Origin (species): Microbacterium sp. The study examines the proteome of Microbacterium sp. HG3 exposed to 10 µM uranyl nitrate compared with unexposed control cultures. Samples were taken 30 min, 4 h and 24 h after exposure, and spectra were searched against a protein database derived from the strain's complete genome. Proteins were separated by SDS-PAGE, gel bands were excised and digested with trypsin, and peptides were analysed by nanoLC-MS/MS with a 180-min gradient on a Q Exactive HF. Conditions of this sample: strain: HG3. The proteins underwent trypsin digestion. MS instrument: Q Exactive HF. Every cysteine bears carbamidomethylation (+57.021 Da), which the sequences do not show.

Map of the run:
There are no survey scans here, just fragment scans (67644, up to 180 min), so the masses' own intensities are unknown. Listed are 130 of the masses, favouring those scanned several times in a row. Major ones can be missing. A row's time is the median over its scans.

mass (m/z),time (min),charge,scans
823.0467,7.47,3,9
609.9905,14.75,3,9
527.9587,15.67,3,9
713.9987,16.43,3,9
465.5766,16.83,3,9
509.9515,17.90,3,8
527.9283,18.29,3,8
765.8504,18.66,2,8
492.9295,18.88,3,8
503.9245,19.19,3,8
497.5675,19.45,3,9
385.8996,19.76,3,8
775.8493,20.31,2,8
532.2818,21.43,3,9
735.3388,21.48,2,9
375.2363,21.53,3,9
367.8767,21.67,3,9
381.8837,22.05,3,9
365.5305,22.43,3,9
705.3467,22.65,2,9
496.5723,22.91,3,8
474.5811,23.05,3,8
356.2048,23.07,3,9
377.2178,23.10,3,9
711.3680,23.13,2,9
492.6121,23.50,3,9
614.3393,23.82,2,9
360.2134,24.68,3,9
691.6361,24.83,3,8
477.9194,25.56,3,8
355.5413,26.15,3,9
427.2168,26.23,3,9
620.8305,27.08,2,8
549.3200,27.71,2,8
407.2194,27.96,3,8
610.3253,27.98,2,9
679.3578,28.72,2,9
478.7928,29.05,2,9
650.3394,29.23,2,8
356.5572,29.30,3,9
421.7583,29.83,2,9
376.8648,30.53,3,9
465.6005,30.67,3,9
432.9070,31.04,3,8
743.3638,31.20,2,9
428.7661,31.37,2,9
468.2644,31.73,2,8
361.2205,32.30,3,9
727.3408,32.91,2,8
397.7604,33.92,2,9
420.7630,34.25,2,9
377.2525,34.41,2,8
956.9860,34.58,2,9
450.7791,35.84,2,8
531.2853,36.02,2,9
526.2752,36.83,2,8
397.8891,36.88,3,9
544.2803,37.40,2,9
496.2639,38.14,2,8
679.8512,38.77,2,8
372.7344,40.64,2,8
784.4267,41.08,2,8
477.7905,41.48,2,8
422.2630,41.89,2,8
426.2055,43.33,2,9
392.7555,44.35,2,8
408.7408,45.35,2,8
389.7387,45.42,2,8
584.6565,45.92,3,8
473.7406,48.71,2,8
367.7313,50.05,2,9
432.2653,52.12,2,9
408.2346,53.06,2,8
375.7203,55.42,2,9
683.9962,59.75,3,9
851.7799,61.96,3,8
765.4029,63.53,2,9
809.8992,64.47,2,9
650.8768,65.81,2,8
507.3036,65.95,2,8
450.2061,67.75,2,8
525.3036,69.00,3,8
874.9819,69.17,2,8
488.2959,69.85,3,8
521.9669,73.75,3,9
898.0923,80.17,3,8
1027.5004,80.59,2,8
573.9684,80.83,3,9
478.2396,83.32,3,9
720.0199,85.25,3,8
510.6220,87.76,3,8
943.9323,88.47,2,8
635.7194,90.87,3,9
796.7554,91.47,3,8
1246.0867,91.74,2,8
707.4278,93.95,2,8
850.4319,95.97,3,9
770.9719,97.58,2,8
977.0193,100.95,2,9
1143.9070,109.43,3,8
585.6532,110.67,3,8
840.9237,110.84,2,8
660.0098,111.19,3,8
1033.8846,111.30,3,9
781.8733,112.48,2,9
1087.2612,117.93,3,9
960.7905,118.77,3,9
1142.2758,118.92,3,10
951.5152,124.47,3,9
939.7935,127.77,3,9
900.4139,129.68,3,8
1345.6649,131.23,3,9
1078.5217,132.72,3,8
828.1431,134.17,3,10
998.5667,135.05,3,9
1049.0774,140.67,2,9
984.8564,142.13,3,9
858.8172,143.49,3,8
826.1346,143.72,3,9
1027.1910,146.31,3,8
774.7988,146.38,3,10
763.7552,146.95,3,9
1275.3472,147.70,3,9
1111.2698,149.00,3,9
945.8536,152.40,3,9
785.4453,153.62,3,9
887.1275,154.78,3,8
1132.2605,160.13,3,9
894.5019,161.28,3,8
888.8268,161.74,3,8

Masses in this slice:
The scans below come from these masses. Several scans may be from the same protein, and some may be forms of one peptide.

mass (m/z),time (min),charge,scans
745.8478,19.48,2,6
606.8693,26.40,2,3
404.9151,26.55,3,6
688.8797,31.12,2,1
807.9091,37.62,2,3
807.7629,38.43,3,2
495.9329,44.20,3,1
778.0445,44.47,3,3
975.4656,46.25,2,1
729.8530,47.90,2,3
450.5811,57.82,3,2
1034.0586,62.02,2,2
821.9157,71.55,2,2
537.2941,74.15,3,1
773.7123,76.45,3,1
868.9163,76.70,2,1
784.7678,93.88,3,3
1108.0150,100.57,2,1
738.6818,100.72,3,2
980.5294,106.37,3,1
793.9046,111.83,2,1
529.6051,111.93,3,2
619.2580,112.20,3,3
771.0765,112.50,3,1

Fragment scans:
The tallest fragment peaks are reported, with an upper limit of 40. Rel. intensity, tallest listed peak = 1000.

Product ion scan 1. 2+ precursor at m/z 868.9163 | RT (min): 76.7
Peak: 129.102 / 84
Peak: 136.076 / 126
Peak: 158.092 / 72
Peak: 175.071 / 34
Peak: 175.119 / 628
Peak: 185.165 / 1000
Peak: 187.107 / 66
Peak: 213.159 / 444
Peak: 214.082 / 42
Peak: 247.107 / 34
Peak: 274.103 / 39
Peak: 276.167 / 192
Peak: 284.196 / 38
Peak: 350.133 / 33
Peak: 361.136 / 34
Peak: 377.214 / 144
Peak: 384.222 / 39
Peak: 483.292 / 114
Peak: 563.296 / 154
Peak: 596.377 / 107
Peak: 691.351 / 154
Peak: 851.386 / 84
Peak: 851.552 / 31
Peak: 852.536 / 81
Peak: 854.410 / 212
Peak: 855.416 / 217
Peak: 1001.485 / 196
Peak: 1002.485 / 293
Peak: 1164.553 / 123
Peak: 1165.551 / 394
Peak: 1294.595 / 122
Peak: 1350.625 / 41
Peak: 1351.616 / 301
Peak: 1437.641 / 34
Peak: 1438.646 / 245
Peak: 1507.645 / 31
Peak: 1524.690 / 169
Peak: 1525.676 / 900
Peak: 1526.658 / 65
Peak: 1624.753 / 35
Proposed peptide: IVSSGEYFYQWTTR (almost certain, 99%)
Peak assignments: {"185.17": "a2+", "175.12": "y1+", "213.16": "b2+", "855.42": "y6+ 13C", "854.41": "y6+", "1001.49": "y7+", "276.17": "y2+", "1524.69": "y12+", "691.35": "y5+", "563.30": "y4+", "377.21": "y3+", "136.08": "imm Y", "1164.55": "y8+", "158.09": "y1-NH3+", "187.11": "VS internal", "1350.63": "y10+", "274.10": "SGE internal", "175.07": "SS internal", "361.14": "SSGE internal", "1437.64": "y11+", "350.13": "GEY internal", "1507.65": "y12-NH3+"}

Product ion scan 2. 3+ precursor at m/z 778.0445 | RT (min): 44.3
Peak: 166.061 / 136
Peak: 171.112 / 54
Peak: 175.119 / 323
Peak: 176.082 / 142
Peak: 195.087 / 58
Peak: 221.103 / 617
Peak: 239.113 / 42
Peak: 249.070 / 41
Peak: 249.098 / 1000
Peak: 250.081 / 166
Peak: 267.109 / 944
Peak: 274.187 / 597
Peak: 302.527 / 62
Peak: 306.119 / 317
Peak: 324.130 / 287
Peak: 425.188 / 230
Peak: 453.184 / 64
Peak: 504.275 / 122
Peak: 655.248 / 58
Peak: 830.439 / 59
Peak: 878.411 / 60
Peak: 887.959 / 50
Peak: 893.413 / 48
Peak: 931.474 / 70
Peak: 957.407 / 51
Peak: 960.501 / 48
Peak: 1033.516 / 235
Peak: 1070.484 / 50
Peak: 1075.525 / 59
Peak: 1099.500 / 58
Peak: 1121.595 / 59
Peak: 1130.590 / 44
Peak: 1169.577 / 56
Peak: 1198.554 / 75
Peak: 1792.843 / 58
Proposed peptide: EHGFSDAQLAELRGTSETEVR (highly likely, 90%)
Peak assignments: {"249.10": "b2-H2O+", "267.11": "b2+", "274.19": "y2+", "175.12": "y1+", "306.12": "b3-H2O+", "324.13": "b3+", "1033.52": "y19++", "504.28": "y4+", "931.47": "y17++", "453.18": "b4-H2O+", "878.41": "y8+", "830.44": "y15++", "655.25": "b6-H2O+", "195.09": "HG internal", "887.96": "y16++", "1070.48": "b20-H2O++", "1130.59": "y10-NH3+", "239.11": "a2+"}

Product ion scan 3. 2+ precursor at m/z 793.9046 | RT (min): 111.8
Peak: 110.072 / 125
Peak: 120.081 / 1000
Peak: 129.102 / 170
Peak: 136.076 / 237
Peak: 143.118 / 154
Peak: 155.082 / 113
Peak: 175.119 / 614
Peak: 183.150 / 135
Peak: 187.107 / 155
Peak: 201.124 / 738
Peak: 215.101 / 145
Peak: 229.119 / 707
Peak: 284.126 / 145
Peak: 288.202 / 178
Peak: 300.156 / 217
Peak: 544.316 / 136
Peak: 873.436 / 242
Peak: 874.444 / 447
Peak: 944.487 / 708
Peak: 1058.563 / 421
Proposed peptide: DLATEIAEEAGQLAR (highly likely, 90%)
Peak assignments: {"201.12": "a2+", "944.49": "y9+", "229.12": "b2+", "175.12": "y1+", "873.44": "y8+", "300.16": "b3+", "544.32": "y5+"}

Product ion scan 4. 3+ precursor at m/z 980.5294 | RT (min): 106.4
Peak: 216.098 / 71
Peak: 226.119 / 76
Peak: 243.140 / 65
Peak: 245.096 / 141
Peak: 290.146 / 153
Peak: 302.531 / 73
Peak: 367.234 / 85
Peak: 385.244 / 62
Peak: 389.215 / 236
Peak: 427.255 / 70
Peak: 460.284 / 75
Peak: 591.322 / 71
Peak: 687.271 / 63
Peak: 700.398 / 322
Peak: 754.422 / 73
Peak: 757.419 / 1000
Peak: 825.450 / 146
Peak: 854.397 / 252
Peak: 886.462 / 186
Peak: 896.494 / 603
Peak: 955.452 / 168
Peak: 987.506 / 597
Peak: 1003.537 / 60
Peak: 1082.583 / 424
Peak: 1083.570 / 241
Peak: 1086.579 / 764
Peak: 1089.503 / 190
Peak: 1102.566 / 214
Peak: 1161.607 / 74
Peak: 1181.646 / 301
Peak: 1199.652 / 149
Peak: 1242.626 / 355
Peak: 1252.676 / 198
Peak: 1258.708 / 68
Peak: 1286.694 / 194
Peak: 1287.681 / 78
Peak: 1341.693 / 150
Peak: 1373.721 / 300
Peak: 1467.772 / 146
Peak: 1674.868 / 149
Proposed peptide: RINEQLAAWVASGAVSSIVTEGPTIVDR (almost certain, 99%)
Peak assignments: {"757.42": "y7+", "1086.58": "y10+", "896.49": "b8+", "987.51": "y9+", "1082.58": "b9+", "700.40": "y6+", "1181.65": "b10+", "1373.72": "y13+", "1083.57": "b21-NH3++", "389.22": "y3+", "1252.68": "b11+", "1286.69": "y12+", "886.46": "y8+", "290.15": "y2+", "1199.65": "y11+", "1467.77": "b14+", "825.45": "b7+", "754.42": "b6+", "216.10": "ASG internal", "591.32": "b10++", "243.14": "y4-NH3++"}

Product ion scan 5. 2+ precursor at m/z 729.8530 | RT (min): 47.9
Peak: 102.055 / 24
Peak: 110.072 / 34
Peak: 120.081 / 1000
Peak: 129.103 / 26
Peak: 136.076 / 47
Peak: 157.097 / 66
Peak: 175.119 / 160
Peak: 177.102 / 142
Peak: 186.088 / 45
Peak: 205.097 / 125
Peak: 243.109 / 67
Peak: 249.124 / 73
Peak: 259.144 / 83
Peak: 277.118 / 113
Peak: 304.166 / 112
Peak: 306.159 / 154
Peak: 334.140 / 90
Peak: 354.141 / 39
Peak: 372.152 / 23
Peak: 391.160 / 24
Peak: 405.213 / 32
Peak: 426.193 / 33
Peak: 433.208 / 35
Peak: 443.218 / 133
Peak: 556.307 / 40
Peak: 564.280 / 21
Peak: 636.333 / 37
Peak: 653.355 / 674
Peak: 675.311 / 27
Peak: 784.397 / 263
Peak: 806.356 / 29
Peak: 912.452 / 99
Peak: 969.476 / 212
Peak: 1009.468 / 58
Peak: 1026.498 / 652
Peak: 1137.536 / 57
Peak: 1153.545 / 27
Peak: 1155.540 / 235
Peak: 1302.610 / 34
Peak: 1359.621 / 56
Proposed peptide: VGFEGGQMPLHMR (almost certain, 99%)
Protein: 50S ribosomal protein L15 (rplO, A0ACD4B4E9, Microbacterium maritypicum)
Peak assignments: {"120.08": "imm F", "653.36": "y5+", "1026.50": "y9+", "784.40": "y6+", "1155.54": "y10+", "969.48": "y8+", "175.12": "y1+", "306.16": "y2+", "177.10": "GF-CO internal", "443.22": "y3+", "205.10": "GF internal", "277.12": "FE internal", "304.17": "b3+", "912.45": "y7+", "334.14": "GFE internal", "249.12": "FE-CO internal", "243.11": "GGQ internal", "157.10": "b2+", "1009.47": "y9-NH3+", "1137.54": "y10-H2O+", "1359.62": "y12+", "186.09": "GQ internal", "556.31": "y4+", "636.33": "y5-NH3+", "433.21": "b4+", "1302.61": "y11+", "110.07": "imm H", "426.19": "y3-NH3+", "405.21": "a4+", "806.36": "b8+", "1153.55": "b11+", "675.31": "b7+", "129.10": "a2+", "391.16": "GFEG internal", "102.06": "imm E", "372.15": "EGGQ internal"}

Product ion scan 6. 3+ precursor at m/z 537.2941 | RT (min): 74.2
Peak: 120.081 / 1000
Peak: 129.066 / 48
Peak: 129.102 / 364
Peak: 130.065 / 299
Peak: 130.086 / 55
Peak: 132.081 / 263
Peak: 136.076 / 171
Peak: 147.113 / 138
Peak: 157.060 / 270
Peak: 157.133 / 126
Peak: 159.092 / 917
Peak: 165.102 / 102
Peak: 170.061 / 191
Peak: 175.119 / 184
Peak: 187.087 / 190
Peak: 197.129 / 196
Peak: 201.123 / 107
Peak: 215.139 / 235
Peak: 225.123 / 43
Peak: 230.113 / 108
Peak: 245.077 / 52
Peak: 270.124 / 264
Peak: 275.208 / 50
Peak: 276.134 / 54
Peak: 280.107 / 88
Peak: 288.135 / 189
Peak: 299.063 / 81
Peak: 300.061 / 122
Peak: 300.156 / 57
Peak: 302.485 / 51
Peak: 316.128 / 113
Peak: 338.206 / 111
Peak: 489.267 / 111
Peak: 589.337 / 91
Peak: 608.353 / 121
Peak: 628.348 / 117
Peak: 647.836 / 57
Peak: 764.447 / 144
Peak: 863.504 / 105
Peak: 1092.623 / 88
Proposed peptide: ELFQTQVGVWFKK (almost certain, 99%)
Peak assignments: {"120.08": "imm F", "159.09": "imm W", "129.10": "y1-H2O+", "215.14": "a2+", "764.45": "y6+", "147.11": "y1+", "608.35": "y4+", "230.11": "QT internal", "1092.62": "y9+", "130.09": "y1-NH3+", "276.13": "FQ internal", "275.21": "y2+", "225.12": "b2-H2O+"}

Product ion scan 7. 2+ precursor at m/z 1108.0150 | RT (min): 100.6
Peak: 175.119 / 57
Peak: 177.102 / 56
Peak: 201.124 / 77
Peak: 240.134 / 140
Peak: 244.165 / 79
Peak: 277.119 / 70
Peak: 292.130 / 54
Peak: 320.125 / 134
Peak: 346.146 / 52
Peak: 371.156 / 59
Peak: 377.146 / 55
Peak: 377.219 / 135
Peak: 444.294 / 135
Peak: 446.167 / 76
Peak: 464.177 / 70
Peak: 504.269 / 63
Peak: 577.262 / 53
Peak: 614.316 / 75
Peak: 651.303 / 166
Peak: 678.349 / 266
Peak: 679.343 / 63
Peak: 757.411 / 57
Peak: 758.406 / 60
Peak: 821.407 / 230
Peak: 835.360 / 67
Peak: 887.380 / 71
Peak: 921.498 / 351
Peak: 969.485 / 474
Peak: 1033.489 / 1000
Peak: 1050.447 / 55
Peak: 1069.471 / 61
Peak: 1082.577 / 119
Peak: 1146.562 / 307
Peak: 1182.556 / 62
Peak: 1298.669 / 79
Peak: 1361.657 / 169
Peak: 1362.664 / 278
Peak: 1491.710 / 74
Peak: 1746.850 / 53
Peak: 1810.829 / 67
Proposed peptide: LSGFGDFESQLPDGLM[Oxidation]DELK at M+1 (more likely than not, 65%) / LSGFGDFESQ[Deamidated]LPDGLM[Oxidation]DELK (less likely, 25%)
The extra dalton could be deamidation or an isotope peak.
Peak assignments, assuming the first: {"1033.49": "y9+", "969.49": "y9-CH4SO+", "1146.56": "y10+", "1362.66": "y12+ 13C", "821.41": "y7+", "1361.66": "y12+", "651.30": "y5+", "240.13": "b3-H2O+", "320.13": "FGD internal", "1082.58": "y10-CH4SO+", "201.12": "b2+", "277.12": "FE internal", "835.36": "b8-H2O+", "504.27": "y4+", "757.41": "y7-CH4SO+", "377.15": "GFGD internal", "1050.45": "b10-H2O+", "292.13": "SGF internal", "577.26": "b6+"}

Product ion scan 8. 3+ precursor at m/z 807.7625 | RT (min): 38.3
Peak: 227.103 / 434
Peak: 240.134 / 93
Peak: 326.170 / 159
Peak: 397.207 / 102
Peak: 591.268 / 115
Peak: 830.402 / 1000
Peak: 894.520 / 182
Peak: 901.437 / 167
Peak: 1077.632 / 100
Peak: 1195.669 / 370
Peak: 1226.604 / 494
Proposed peptide: RTSHITVVLSTPEVAPAAAGDSNK (about even, 60%) / none of these (about even, 40%)
Peak assignments: {"830.40": "y9+", "1226.60": "y13+", "227.10": "PE internal", "1195.67": "b11+", "894.52": "b8+", "901.44": "y10+", "326.17": "PEV internal", "591.27": "y6+", "397.21": "PEVA internal", "240.13": "APA internal"}

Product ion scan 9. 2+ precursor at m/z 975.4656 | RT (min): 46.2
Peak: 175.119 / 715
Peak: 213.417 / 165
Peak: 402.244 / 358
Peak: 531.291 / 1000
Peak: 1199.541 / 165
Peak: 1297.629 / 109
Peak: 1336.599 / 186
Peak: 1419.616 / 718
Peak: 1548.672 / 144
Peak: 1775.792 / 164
Proposed peptide: EFGATDIVEERGDEGVAR (about even, 60%) / none of these (about even, 40%)
Peak assignments: {"531.29": "y5+", "1419.62": "b13+", "175.12": "y1+", "402.24": "y4+", "1199.54": "y11-NH3+", "1775.79": "b17+", "1548.67": "b14+"}

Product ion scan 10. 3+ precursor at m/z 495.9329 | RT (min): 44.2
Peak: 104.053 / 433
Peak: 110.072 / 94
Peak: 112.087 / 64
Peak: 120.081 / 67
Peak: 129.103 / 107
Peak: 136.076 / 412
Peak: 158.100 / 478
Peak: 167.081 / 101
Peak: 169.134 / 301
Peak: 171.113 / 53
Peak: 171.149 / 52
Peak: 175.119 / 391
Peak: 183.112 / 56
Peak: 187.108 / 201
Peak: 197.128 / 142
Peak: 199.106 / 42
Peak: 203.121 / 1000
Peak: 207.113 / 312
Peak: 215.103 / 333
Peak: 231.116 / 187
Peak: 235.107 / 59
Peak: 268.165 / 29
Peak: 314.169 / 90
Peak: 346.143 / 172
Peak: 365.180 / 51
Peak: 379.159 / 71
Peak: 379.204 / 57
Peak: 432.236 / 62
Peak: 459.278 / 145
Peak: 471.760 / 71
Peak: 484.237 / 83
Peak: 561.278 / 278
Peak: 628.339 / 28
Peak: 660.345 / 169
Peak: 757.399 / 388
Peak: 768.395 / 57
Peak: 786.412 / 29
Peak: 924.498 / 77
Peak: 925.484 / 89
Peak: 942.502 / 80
Proposed peptide: MVDVVPTGLDGARR (highly likely, 90%)
Protein: Mechanosensitive ion channel (F6W70_07940, A0AAD4A017, Microbacterium maritypicum)
Peak assignments: {"203.12": "a2+", "104.05": "imm M", "175.12": "y1+", "231.12": "b2+", "346.14": "b3+", "459.28": "y4+", "314.17": "VDV internal", "925.48": "y9-NH3+", "484.24": "PTGLD internal", "942.50": "y9+", "924.50": "y9-H2O+", "471.76": "y9++", "112.09": "imm R-NH3", "628.34": "y12++"}
Likely co-fragmented peptide: AYPVEWAR (2+), giving b2+ 235.11, y3+ 432.24, y4+ 561.28, y5+ 660.35, y6+ 757.40

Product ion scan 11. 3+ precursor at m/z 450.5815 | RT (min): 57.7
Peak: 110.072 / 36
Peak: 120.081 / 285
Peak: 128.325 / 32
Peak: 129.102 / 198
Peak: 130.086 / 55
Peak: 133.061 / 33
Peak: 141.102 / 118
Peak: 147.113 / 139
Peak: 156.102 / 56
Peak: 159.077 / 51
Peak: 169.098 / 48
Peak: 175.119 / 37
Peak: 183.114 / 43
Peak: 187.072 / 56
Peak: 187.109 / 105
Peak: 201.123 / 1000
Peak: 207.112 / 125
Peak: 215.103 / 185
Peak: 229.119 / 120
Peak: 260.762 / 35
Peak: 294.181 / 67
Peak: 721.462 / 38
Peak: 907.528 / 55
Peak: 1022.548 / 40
Proposed peptide: DIVDADSKVLFK (almost certain, 99%)
Peak assignments: {"201.12": "a2+", "120.08": "imm F", "129.10": "y1-H2O+", "215.10": "VD internal", "147.11": "y1+", "229.12": "b2+", "187.11": "VD-CO internal", "294.18": "y2+", "187.07": "DA internal", "130.09": "y1-NH3+", "907.53": "y8+", "159.08": "DA-CO internal", "1022.55": "y9+", "721.46": "y6+"}

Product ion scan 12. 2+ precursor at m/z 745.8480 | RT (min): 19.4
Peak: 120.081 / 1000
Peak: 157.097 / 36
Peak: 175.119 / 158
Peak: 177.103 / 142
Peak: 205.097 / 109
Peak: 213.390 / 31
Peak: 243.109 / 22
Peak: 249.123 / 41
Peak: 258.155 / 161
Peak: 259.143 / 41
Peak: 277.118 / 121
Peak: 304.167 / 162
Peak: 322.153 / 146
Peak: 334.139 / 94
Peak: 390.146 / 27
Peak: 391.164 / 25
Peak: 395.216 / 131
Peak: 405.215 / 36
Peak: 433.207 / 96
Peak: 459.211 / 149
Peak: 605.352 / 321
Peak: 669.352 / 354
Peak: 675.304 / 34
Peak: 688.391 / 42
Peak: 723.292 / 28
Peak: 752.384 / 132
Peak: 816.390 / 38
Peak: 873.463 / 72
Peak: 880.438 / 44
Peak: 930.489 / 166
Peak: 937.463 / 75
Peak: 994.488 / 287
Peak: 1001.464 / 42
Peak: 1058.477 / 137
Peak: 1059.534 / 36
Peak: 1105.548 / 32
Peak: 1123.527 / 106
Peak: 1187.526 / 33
Against scan 5, this peptide measures about 31.99 Da heavier. The peaks in common include scan 5's b2+, b3+, b4+, b7+ and y1+. Moved by the same mass: scan 5's y6+ to 816.39, y8+ to 1001.46, y9+ to 1058.48, y10+ to 1187.53.
Proposed peptide: VGFEGGQM[Oxidation]PLHM[Oxidation]R (almost certain, 99%)
Protein: 50S ribosomal protein L15 (rplO, A0ACD4B4E9, Microbacterium maritypicum)
Peak assignments: {"120.08": "imm F", "669.35": "y5+", "605.35": "y5-CH4SO+", "994.49": "y9-CH4SO+", "304.17": "b3+", "258.16": "y2-CH4SO+", "175.12": "y1+", "459.21": "y3+", "322.15": "y2+", "177.10": "GF-CO internal", "1058.48": "y9+", "752.38": "y6-CH4SO+", "395.22": "y3-CH4SO+", "277.12": "FE internal", "205.10": "GF internal", "1123.53": "y10-CH4SO+", "433.21": "b4+", "334.14": "GFE internal", "937.46": "y8-CH4SO+", "880.44": "y7-CH4SO+", "1001.46": "y8+", "249.12": "FE-CO internal", "816.39": "y6+", "405.22": "a4+", "157.10": "b2+", "675.30": "b7+", "1187.53": "y10+", "390.15": "GGQM[Oxidation] internal", "243.11": "GGQ internal"}

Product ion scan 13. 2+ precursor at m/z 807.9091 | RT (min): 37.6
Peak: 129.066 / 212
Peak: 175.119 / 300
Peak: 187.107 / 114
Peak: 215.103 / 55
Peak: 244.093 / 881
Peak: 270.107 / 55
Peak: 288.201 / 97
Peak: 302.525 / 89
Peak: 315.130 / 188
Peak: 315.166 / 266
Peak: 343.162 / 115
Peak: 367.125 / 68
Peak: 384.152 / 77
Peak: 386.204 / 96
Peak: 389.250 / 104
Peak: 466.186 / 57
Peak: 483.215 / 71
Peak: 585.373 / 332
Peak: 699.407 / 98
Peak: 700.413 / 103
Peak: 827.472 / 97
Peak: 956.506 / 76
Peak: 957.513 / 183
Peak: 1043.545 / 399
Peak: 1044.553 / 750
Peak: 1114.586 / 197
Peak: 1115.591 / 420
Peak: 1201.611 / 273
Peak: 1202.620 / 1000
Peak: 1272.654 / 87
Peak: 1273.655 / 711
Proposed peptide: GADVASASEQNPVTLR (almost certain, 99%)
Peak assignments: {"244.09": "b3+", "1043.55": "y9+", "585.37": "y5+", "175.12": "y1+", "1201.61": "y11+", "315.17": "a4+", "129.07": "b2+", "1114.59": "y10+", "343.16": "b4+", "187.11": "DV-CO internal", "389.25": "y3+", "699.41": "y6+", "827.47": "y7+", "288.20": "y2+", "1272.65": "y12+", "956.51": "y8+", "483.22": "b6-H2O+", "215.10": "DV internal"}

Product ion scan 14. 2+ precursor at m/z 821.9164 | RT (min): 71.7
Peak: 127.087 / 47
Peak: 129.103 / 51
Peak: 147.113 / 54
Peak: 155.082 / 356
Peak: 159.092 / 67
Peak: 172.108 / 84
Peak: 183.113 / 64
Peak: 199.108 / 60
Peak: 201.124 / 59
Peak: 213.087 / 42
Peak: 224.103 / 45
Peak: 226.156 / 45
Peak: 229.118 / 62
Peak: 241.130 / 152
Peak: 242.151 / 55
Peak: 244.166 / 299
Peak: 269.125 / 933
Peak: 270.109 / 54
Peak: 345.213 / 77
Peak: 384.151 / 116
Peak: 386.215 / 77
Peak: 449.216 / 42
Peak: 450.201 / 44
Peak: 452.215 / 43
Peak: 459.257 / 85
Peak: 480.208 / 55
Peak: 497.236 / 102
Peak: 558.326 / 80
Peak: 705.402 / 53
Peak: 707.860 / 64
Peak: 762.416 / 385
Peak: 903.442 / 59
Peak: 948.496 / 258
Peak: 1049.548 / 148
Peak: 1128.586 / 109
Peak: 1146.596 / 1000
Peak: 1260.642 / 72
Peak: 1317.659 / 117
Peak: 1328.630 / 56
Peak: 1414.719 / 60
Proposed peptide: IDPGNPTWGFVNTPK (almost certain, 99%)
Peak assignments: {"1146.60": "y10+", "269.13": "PGN internal", "762.42": "y7+", "155.08": "PG internal", "244.17": "y2+", "948.50": "y8+", "1049.55": "y9+", "1317.66": "y12+", "384.15": "DPGN internal", "1128.59": "y10-H2O+", "497.24": "b5+", "459.26": "y4+", "558.33": "y5+", "345.21": "y3+", "1260.64": "y11+", "159.09": "imm W", "707.86": "y13++", "229.12": "b2+", "1414.72": "y13+", "199.11": "PT internal", "201.12": "a2+", "480.21": "b5-NH3+", "147.11": "y1+", "270.11": "DPG internal", "129.10": "y1-H2O+", "127.09": "PG-CO internal", "226.16": "y2-H2O+", "213.09": "DP internal"}

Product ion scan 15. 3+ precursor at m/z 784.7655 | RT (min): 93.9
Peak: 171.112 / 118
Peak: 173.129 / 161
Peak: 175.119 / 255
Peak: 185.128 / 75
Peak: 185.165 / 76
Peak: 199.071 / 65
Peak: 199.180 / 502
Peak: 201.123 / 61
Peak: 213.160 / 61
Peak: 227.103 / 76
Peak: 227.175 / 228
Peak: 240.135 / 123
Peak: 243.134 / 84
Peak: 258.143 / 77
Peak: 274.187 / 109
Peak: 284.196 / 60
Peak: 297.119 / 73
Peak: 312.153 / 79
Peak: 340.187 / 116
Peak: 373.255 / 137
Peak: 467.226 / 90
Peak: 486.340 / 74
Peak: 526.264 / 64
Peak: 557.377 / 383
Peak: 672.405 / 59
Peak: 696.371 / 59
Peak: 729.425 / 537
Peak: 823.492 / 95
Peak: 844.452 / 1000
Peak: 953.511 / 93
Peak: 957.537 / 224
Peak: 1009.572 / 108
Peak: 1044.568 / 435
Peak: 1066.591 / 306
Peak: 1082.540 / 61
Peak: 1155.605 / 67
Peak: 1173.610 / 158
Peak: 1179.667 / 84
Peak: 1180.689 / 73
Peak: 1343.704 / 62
Proposed peptide: IIEKPELWGLESIDGDALVVR (almost certain, 99%)
Protein: Mechanosensitive ion channel (F6W70_07940, A0AAD4A017, Microbacterium maritypicum)
Peak assignments: {"844.45": "y8+", "729.43": "y7+", "199.18": "a2+", "1044.57": "y10+", "557.38": "y5+", "1066.59": "b9+", "175.12": "y1+", "227.18": "b2+", "957.54": "y9+", "173.13": "SI-CO internal", "1173.61": "y11+", "373.26": "y3+", "240.14": "EK-H2O internal", "171.11": "GL internal", "340.19": "PEL internal", "274.19": "y2+", "1009.57": "b8+", "823.49": "b7+", "243.13": "IE internal", "1179.67": "b10+", "258.14": "EK internal", "227.10": "PE internal", "185.17": "LV-CO internal", "185.13": "AL internal", "486.34": "y4+", "1155.61": "y11-H2O+", "526.26": "PELW internal", "1343.70": "y13+", "213.16": "LV internal", "201.12": "SI internal", "284.20": "ALV internal", "696.37": "PELWGL internal", "672.41": "y6+"}

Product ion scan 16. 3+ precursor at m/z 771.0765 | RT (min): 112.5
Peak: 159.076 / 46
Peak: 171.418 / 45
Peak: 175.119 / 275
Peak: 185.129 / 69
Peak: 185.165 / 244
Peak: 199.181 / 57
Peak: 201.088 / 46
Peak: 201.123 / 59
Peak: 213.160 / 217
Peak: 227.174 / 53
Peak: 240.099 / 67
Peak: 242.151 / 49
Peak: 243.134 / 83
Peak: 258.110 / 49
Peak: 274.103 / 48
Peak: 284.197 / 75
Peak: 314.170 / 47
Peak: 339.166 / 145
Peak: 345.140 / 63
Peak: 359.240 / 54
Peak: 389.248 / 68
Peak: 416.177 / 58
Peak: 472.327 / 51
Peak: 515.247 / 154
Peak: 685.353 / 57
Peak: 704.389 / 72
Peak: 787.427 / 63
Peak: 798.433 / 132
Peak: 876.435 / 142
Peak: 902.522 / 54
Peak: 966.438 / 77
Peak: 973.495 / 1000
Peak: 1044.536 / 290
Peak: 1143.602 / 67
Proposed peptide: AASDAVLGIIEQVAPGDTVDTIR (almost certain, 99%)
Protein: Uncharacterized protein (MLI01_32000, A0A4Y4B8V9, Microbacterium maritypicum)
Peak assignments: {"973.50": "y9+", "1044.54": "y10+", "175.12": "y1+", "185.17": "VL-CO internal", "213.16": "VL internal", "515.25": "b6+", "876.44": "y8+", "798.43": "b9+", "243.13": "IE internal", "284.20": "AVL internal", "704.39": "y6+", "389.25": "y3+", "240.10": "EQ-H2O internal", "1143.60": "y11+", "345.14": "b4+", "201.12": "TV internal", "416.18": "b5+", "685.35": "b8+", "199.18": "II-CO internal", "227.17": "II internal", "258.11": "EQ internal", "274.10": "ASD internal", "159.08": "AS internal"}

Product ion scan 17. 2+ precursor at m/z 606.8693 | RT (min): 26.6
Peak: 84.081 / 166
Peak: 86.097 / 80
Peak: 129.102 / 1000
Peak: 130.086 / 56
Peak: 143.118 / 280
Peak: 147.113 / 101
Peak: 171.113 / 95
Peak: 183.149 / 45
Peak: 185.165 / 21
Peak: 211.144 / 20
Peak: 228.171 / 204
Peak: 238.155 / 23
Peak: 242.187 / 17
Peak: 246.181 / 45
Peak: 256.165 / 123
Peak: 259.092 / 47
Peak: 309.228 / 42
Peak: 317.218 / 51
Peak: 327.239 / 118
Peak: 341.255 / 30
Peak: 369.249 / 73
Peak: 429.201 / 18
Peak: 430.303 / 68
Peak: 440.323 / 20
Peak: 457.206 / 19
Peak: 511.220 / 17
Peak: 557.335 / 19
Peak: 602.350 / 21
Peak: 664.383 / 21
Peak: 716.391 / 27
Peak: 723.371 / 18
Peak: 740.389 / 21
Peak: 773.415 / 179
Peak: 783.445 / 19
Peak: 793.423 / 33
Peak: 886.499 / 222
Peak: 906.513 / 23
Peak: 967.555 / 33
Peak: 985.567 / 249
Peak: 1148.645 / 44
Proposed peptide: VKVLGNGDIAVK (almost certain, 99%)
Protein: 50S ribosomal protein L15 (rplO, A0ACD4B4E9, Microbacterium maritypicum)
Peak assignments: {"129.10": "y1-H2O+", "143.12": "LG-CO internal", "985.57": "y10+", "886.50": "y9+", "228.17": "b2+", "773.42": "y8+", "84.08": "imm K-NH3", "327.24": "b3+", "147.11": "y1+", "171.11": "LG internal", "86.10": "imm L/I", "430.30": "y4+", "130.09": "y1-NH3+", "317.22": "y3+", "246.18": "y2+", "309.23": "b3-H2O+", "967.56": "b10+", "341.26": "KVL internal", "716.39": "y7+", "602.35": "y6+", "211.14": "b2-NH3+", "440.32": "b4+", "557.34": "y11++"}

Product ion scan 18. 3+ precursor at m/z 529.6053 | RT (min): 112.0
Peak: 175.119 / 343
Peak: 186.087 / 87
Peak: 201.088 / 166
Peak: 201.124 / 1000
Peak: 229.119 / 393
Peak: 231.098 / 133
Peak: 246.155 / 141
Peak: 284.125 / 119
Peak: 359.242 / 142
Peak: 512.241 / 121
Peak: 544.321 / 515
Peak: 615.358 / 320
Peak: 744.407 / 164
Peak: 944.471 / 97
Same neutral mass as scan 3, at another charge and at about the same time. Shared peaks include scan 3's b2+, y1+, y5+ and y9+.
Proposed peptide: DLATEIAEEAGQLAR (almost certain, 99%)
Peak assignments: {"201.12": "a2+", "544.32": "y5+", "229.12": "b2+", "175.12": "y1+", "615.36": "y6+", "201.09": "AE internal", "744.41": "y7+", "359.24": "y3+", "246.16": "y2+", "231.10": "TE internal", "512.24": "b5-H2O+", "944.47": "y9+", "186.09": "GQ internal"}

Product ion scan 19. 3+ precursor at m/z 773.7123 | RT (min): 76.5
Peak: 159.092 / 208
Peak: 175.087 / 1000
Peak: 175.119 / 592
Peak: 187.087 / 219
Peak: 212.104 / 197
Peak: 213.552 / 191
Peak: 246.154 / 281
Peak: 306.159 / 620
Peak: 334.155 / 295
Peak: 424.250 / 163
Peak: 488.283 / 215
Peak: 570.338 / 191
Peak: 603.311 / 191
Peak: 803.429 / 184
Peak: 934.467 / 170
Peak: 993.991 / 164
Proposed peptide: FWAEIDRNPGAQMTVDLEAR (highly likely, 90%)
Peak assignments: {"306.16": "a2+", "175.12": "y1+", "334.16": "b2+", "246.15": "y2+", "488.28": "y4+", "159.09": "imm W", "212.10": "NP internal", "603.31": "y5+", "803.43": "y7+", "934.47": "y8+"}

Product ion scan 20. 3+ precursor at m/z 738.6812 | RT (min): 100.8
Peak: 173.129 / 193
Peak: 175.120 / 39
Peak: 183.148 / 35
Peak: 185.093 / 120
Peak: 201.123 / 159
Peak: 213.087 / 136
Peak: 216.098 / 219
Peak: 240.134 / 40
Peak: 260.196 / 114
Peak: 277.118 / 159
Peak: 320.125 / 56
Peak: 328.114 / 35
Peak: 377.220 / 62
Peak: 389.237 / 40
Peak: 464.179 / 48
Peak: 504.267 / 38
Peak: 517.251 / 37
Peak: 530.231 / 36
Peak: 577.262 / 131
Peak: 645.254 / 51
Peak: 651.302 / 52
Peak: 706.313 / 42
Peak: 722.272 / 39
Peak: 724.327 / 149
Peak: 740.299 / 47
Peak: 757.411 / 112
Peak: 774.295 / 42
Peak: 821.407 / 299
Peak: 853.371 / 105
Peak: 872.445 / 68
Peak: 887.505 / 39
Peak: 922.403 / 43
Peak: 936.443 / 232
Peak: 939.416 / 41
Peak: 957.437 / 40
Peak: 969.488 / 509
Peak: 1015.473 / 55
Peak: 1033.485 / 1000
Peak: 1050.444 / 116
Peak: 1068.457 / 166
Proposed peptide: LSGFGDFESQLPDGLM[Oxidation]DELK (almost certain, 99%)
Peak assignments: {"1033.49": "y9+", "969.49": "y9-CH4SO+", "821.41": "y7+", "936.44": "y8+", "216.10": "SQ internal", "173.13": "a2+", "1068.46": "b10+", "201.12": "b2+", "277.12": "FE internal", "724.33": "b7+", "213.09": "PD internal", "577.26": "b6+", "185.09": "PD-CO internal", "1050.44": "b10-H2O+", "260.20": "y2+", "757.41": "y7-CH4SO+", "853.37": "b8+", "320.13": "FGD internal", "1015.47": "y9-H2O+", "651.30": "y5+", "645.25": "PDGLM[Oxidation]D internal", "922.40": "b9-H2O+", "706.31": "b7-H2O+", "240.13": "b3-H2O+", "389.24": "y3+", "504.27": "y4+", "517.25": "y9++", "530.23": "PDGLM[Oxidation] internal"}

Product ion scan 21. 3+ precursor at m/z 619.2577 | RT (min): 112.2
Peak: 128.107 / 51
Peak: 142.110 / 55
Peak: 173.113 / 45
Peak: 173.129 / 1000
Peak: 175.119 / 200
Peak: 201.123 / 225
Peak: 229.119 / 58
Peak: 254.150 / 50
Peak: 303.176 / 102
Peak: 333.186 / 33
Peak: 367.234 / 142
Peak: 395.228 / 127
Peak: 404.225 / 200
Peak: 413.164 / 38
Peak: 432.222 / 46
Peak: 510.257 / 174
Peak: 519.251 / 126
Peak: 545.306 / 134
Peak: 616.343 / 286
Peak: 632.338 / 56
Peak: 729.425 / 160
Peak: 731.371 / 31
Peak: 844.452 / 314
Proposed peptide: unknown

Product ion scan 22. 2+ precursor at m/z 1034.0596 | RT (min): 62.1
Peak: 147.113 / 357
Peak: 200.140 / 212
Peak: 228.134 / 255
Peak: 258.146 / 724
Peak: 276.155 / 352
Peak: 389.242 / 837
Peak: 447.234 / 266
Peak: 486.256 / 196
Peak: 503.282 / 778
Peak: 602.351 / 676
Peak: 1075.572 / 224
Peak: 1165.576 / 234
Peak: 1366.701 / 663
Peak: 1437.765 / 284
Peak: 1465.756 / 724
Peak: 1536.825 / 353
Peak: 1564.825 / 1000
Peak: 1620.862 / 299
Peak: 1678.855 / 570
Proposed peptide: GFKNPFRVEYQVVNLEK (almost certain, 99%)
Protein: 50S ribosomal protein L15 (rplO, A0ACD4B4E9, Microbacterium maritypicum)
Peak assignments: {"1564.83": "b13+", "389.24": "y3+", "503.28": "y4+", "258.15": "y2-H2O+", "1465.76": "b12+", "602.35": "y5+", "1366.70": "b11+", "1678.86": "b14+", "147.11": "y1+", "1536.83": "a13+", "276.16": "y2+", "1620.86": "y13+", "1437.77": "a12+", "447.23": "b4+", "228.13": "QV internal", "1075.57": "b9+", "200.14": "QV-CO internal", "486.26": "y4-NH3+"}

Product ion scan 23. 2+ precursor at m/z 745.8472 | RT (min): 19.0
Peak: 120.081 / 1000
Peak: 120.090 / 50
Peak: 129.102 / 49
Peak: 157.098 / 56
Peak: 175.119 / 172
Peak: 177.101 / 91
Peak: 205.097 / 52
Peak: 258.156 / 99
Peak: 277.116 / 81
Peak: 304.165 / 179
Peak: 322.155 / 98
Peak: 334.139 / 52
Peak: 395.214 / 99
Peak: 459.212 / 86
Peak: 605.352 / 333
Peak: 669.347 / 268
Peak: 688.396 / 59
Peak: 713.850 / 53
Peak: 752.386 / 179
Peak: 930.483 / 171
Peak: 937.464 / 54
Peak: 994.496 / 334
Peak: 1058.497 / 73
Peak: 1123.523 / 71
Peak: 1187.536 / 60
The same precursor as scan 12 and at about the same time. The peaks in common include that scan's b2+, b3+, y1+, y2+, y3+, y5+, y9+ and y10+.
Proposed peptide: VGFEGGQM[Oxidation]PLHM[Oxidation]R (almost certain, 99%)
Protein: 50S ribosomal protein L15 (rplO, A0ACD4B4E9, Microbacterium maritypicum)
Peak assignments: {"120.08": "imm F", "605.35": "y5-CH4SO+", "669.35": "y5+", "304.17": "b3+", "752.39": "y6-CH4SO+", "175.12": "y1+", "395.21": "y3-CH4SO+", "258.16": "y2-CH4SO+", "322.16": "y2+", "177.10": "GF-CO internal", "459.21": "y3+", "277.12": "FE internal", "1058.50": "y9+", "1187.54": "y10+", "157.10": "b2+", "937.46": "y8-CH4SO+", "713.85": "precursor-CH4SO++", "205.10": "GF internal", "334.14": "GFE internal", "129.10": "a2+"}

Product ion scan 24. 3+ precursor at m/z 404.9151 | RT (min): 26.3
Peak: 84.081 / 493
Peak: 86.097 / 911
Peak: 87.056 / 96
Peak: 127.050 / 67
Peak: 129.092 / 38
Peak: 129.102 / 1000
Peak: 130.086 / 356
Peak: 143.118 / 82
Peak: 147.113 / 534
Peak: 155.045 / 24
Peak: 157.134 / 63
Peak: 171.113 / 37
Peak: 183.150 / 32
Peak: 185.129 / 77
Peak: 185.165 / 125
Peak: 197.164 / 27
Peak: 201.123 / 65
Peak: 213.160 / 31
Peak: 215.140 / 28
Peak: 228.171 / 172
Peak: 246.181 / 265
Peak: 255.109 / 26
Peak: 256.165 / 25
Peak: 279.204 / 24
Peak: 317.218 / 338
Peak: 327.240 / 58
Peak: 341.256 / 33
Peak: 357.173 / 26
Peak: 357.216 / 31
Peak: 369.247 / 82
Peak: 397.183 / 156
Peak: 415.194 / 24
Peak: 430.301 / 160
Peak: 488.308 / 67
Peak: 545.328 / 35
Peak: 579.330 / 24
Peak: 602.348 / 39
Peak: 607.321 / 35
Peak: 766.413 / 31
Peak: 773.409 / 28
Same neutral mass as scan 17, at another charge and at about the same time. Shared peaks include scan 17's b2+, b3+, y1+, y2+, y3+, y4+, y6+ and y8+.
Proposed peptide: VKVLGNGDIAVK (almost certain, 99%)
Protein: 50S ribosomal protein L15 (rplO, A0ACD4B4E9, Microbacterium maritypicum)
Peak assignments: {"129.10": "y1-H2O+", "86.10": "imm L/I", "147.11": "y1+", "84.08": "imm K-NH3", "130.09": "y1-NH3+", "317.22": "y3+", "246.18": "y2+", "228.17": "b2+", "430.30": "y4+", "185.17": "VL-CO internal", "87.06": "imm N", "143.12": "LG-CO internal", "185.13": "IA internal", "157.13": "IA-CO internal", "327.24": "b3+", "602.35": "y6+", "171.11": "LG internal", "545.33": "y5+", "341.26": "KVL internal", "213.16": "VL internal", "766.41": "b8-NH3+", "773.41": "y8+"}

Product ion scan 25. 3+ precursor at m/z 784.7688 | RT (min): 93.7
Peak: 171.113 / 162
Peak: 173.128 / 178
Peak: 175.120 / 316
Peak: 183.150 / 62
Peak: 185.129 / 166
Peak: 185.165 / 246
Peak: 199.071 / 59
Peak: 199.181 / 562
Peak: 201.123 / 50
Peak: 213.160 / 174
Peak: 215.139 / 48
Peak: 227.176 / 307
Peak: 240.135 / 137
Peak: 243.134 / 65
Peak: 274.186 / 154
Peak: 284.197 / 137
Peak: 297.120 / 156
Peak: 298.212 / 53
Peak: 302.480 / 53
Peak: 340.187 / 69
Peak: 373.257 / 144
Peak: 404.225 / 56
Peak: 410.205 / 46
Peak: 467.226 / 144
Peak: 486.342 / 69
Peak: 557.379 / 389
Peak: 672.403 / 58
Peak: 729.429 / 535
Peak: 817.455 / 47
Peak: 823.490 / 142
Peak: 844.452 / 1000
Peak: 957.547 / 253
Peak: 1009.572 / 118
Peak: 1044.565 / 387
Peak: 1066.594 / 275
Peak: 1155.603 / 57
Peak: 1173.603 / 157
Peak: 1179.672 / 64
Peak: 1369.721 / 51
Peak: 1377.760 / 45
Same precursor as scan 15 and at about the same time. Recurring here: scan 15's y4+, y5+, y6+, y7+, y8+, y9+, y10+ and y11+.
Proposed peptide: IIEKPELWGLESIDGDALVVR (almost certain, 99%)
Protein: Mechanosensitive ion channel (F6W70_07940, A0AAD4A017, Microbacterium maritypicum)
Peak assignments: {"844.45": "y8+", "199.18": "a2+", "729.43": "y7+", "557.38": "y5+", "1044.57": "y10+", "175.12": "y1+", "227.18": "b2+", "1066.59": "b9+", "957.55": "y9+", "185.17": "LV-CO internal", "173.13": "SI-CO internal", "213.16": "LV internal", "185.13": "AL internal", "171.11": "GL internal", "1173.60": "y11+", "274.19": "y2+", "373.26": "y3+", "823.49": "b7+", "284.20": "ALV internal", "1009.57": "b8+", "486.34": "y4+", "340.19": "PEL internal", "243.13": "IE internal", "1179.67": "b10+", "672.40": "y6+", "1155.60": "y11-H2O+", "201.12": "SI internal", "215.14": "IE-CO internal", "1377.76": "b12-H2O+"}

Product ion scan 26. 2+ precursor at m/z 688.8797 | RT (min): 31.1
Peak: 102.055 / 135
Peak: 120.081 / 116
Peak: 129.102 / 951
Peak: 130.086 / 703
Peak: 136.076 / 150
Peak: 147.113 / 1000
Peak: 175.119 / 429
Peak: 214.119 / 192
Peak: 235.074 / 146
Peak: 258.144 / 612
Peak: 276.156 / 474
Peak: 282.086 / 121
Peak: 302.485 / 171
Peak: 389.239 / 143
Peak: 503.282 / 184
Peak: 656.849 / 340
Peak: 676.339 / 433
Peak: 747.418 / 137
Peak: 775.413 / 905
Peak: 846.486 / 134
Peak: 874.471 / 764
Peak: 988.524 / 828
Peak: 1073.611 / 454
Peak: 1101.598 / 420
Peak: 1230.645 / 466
Compared with scan 22, this peptide measures about 690.36 Da lighter. Shared peaks include that scan's y1+, y2+, y3+ and y4+. Shifted by that mass: that scan's b11+ to 676.34 (b5+ here), b12+ to 775.41 (b6+ here), b13+ to 874.47 (b7+ here).
Proposed peptide: RVEYQVVNLEK (almost certain, 99%)
Protein: 50S ribosomal protein L15 (rplO, A0ACD4B4E9, Microbacterium maritypicum)
Peak assignments: {"147.11": "y1+", "129.10": "y1-H2O+", "775.41": "b6+", "988.52": "b8+", "874.47": "b7+", "130.09": "y1-NH3+", "258.14": "y2-H2O+", "276.16": "y2+", "1230.65": "b10+", "1073.61": "a9+", "676.34": "b5+", "1101.60": "b9+", "214.12": "VN internal", "503.28": "y4+", "136.08": "imm Y", "389.24": "y3+", "747.42": "a6+", "102.06": "imm E", "846.49": "a7+"}

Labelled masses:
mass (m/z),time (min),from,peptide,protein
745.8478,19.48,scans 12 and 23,VGFEGGQM[Oxidation]PLHM[Oxidation]R,rplO
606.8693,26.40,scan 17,VKVLGNGDIAVK,rplO
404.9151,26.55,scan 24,VKVLGNGDIAVK,rplO
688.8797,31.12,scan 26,RVEYQVVNLEK,rplO
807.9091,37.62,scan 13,GADVASASEQNPVTLR,-
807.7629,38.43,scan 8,RTSHITVVLSTPEVAPAAAGDSNK (uncertain),-
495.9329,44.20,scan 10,MVDVVPTGLDGARR,Mechanosensitive ion channel (A0AAD4A017)
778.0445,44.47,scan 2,EHGFSDAQLAELRGTSETEVR,-
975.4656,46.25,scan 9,EFGATDIVEERGDEGVAR (uncertain),-
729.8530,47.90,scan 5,VGFEGGQMPLHMR,rplO
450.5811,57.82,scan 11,DIVDADSKVLFK,-
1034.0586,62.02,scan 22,GFKNPFRVEYQVVNLEK,rplO
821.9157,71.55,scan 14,IDPGNPTWGFVNTPK,-
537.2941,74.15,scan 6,ELFQTQVGVWFKK,-
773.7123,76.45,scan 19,FWAEIDRNPGAQMTVDLEAR,-
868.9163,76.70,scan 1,IVSSGEYFYQWTTR,-
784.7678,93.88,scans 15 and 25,IIEKPELWGLESIDGDALVVR,Mechanosensitive ion channel (A0AAD4A017)
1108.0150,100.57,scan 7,LSGFGDFESQLPDGLM[Oxidation]DELK at M+1 (uncertain),-
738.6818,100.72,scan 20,LSGFGDFESQLPDGLM[Oxidation]DELK,-
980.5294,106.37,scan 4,RINEQLAAWVASGAVSSIVTEGPTIVDR,-
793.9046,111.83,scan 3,DLATEIAEEAGQLAR,-
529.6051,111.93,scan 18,DLATEIAEEAGQLAR,-
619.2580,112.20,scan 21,unknown,-
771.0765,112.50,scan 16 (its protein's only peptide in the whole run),AASDAVLGIIEQVAPGDTVDTIR,Uncharacterized protein (A0A4Y4B8V9) (rests on one peptide)

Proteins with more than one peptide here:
- Scans 5, 12, 17, 22, 23, 24 and 26: 4 peptides of 50S ribosomal protein L15 (rplO, A0ACD4B4E9, Microbacterium maritypicum). These scans cover residues 114-126, 132-148 and 176-187 of its 211 residues.
- Scans 10, 15 and 25: 2 peptides of Mechanosensitive ion channel (F6W70_07940, A0AAD4A017, Microbacterium maritypicum). These scans cover residues 250-270 and 305-318 of its 357 residues.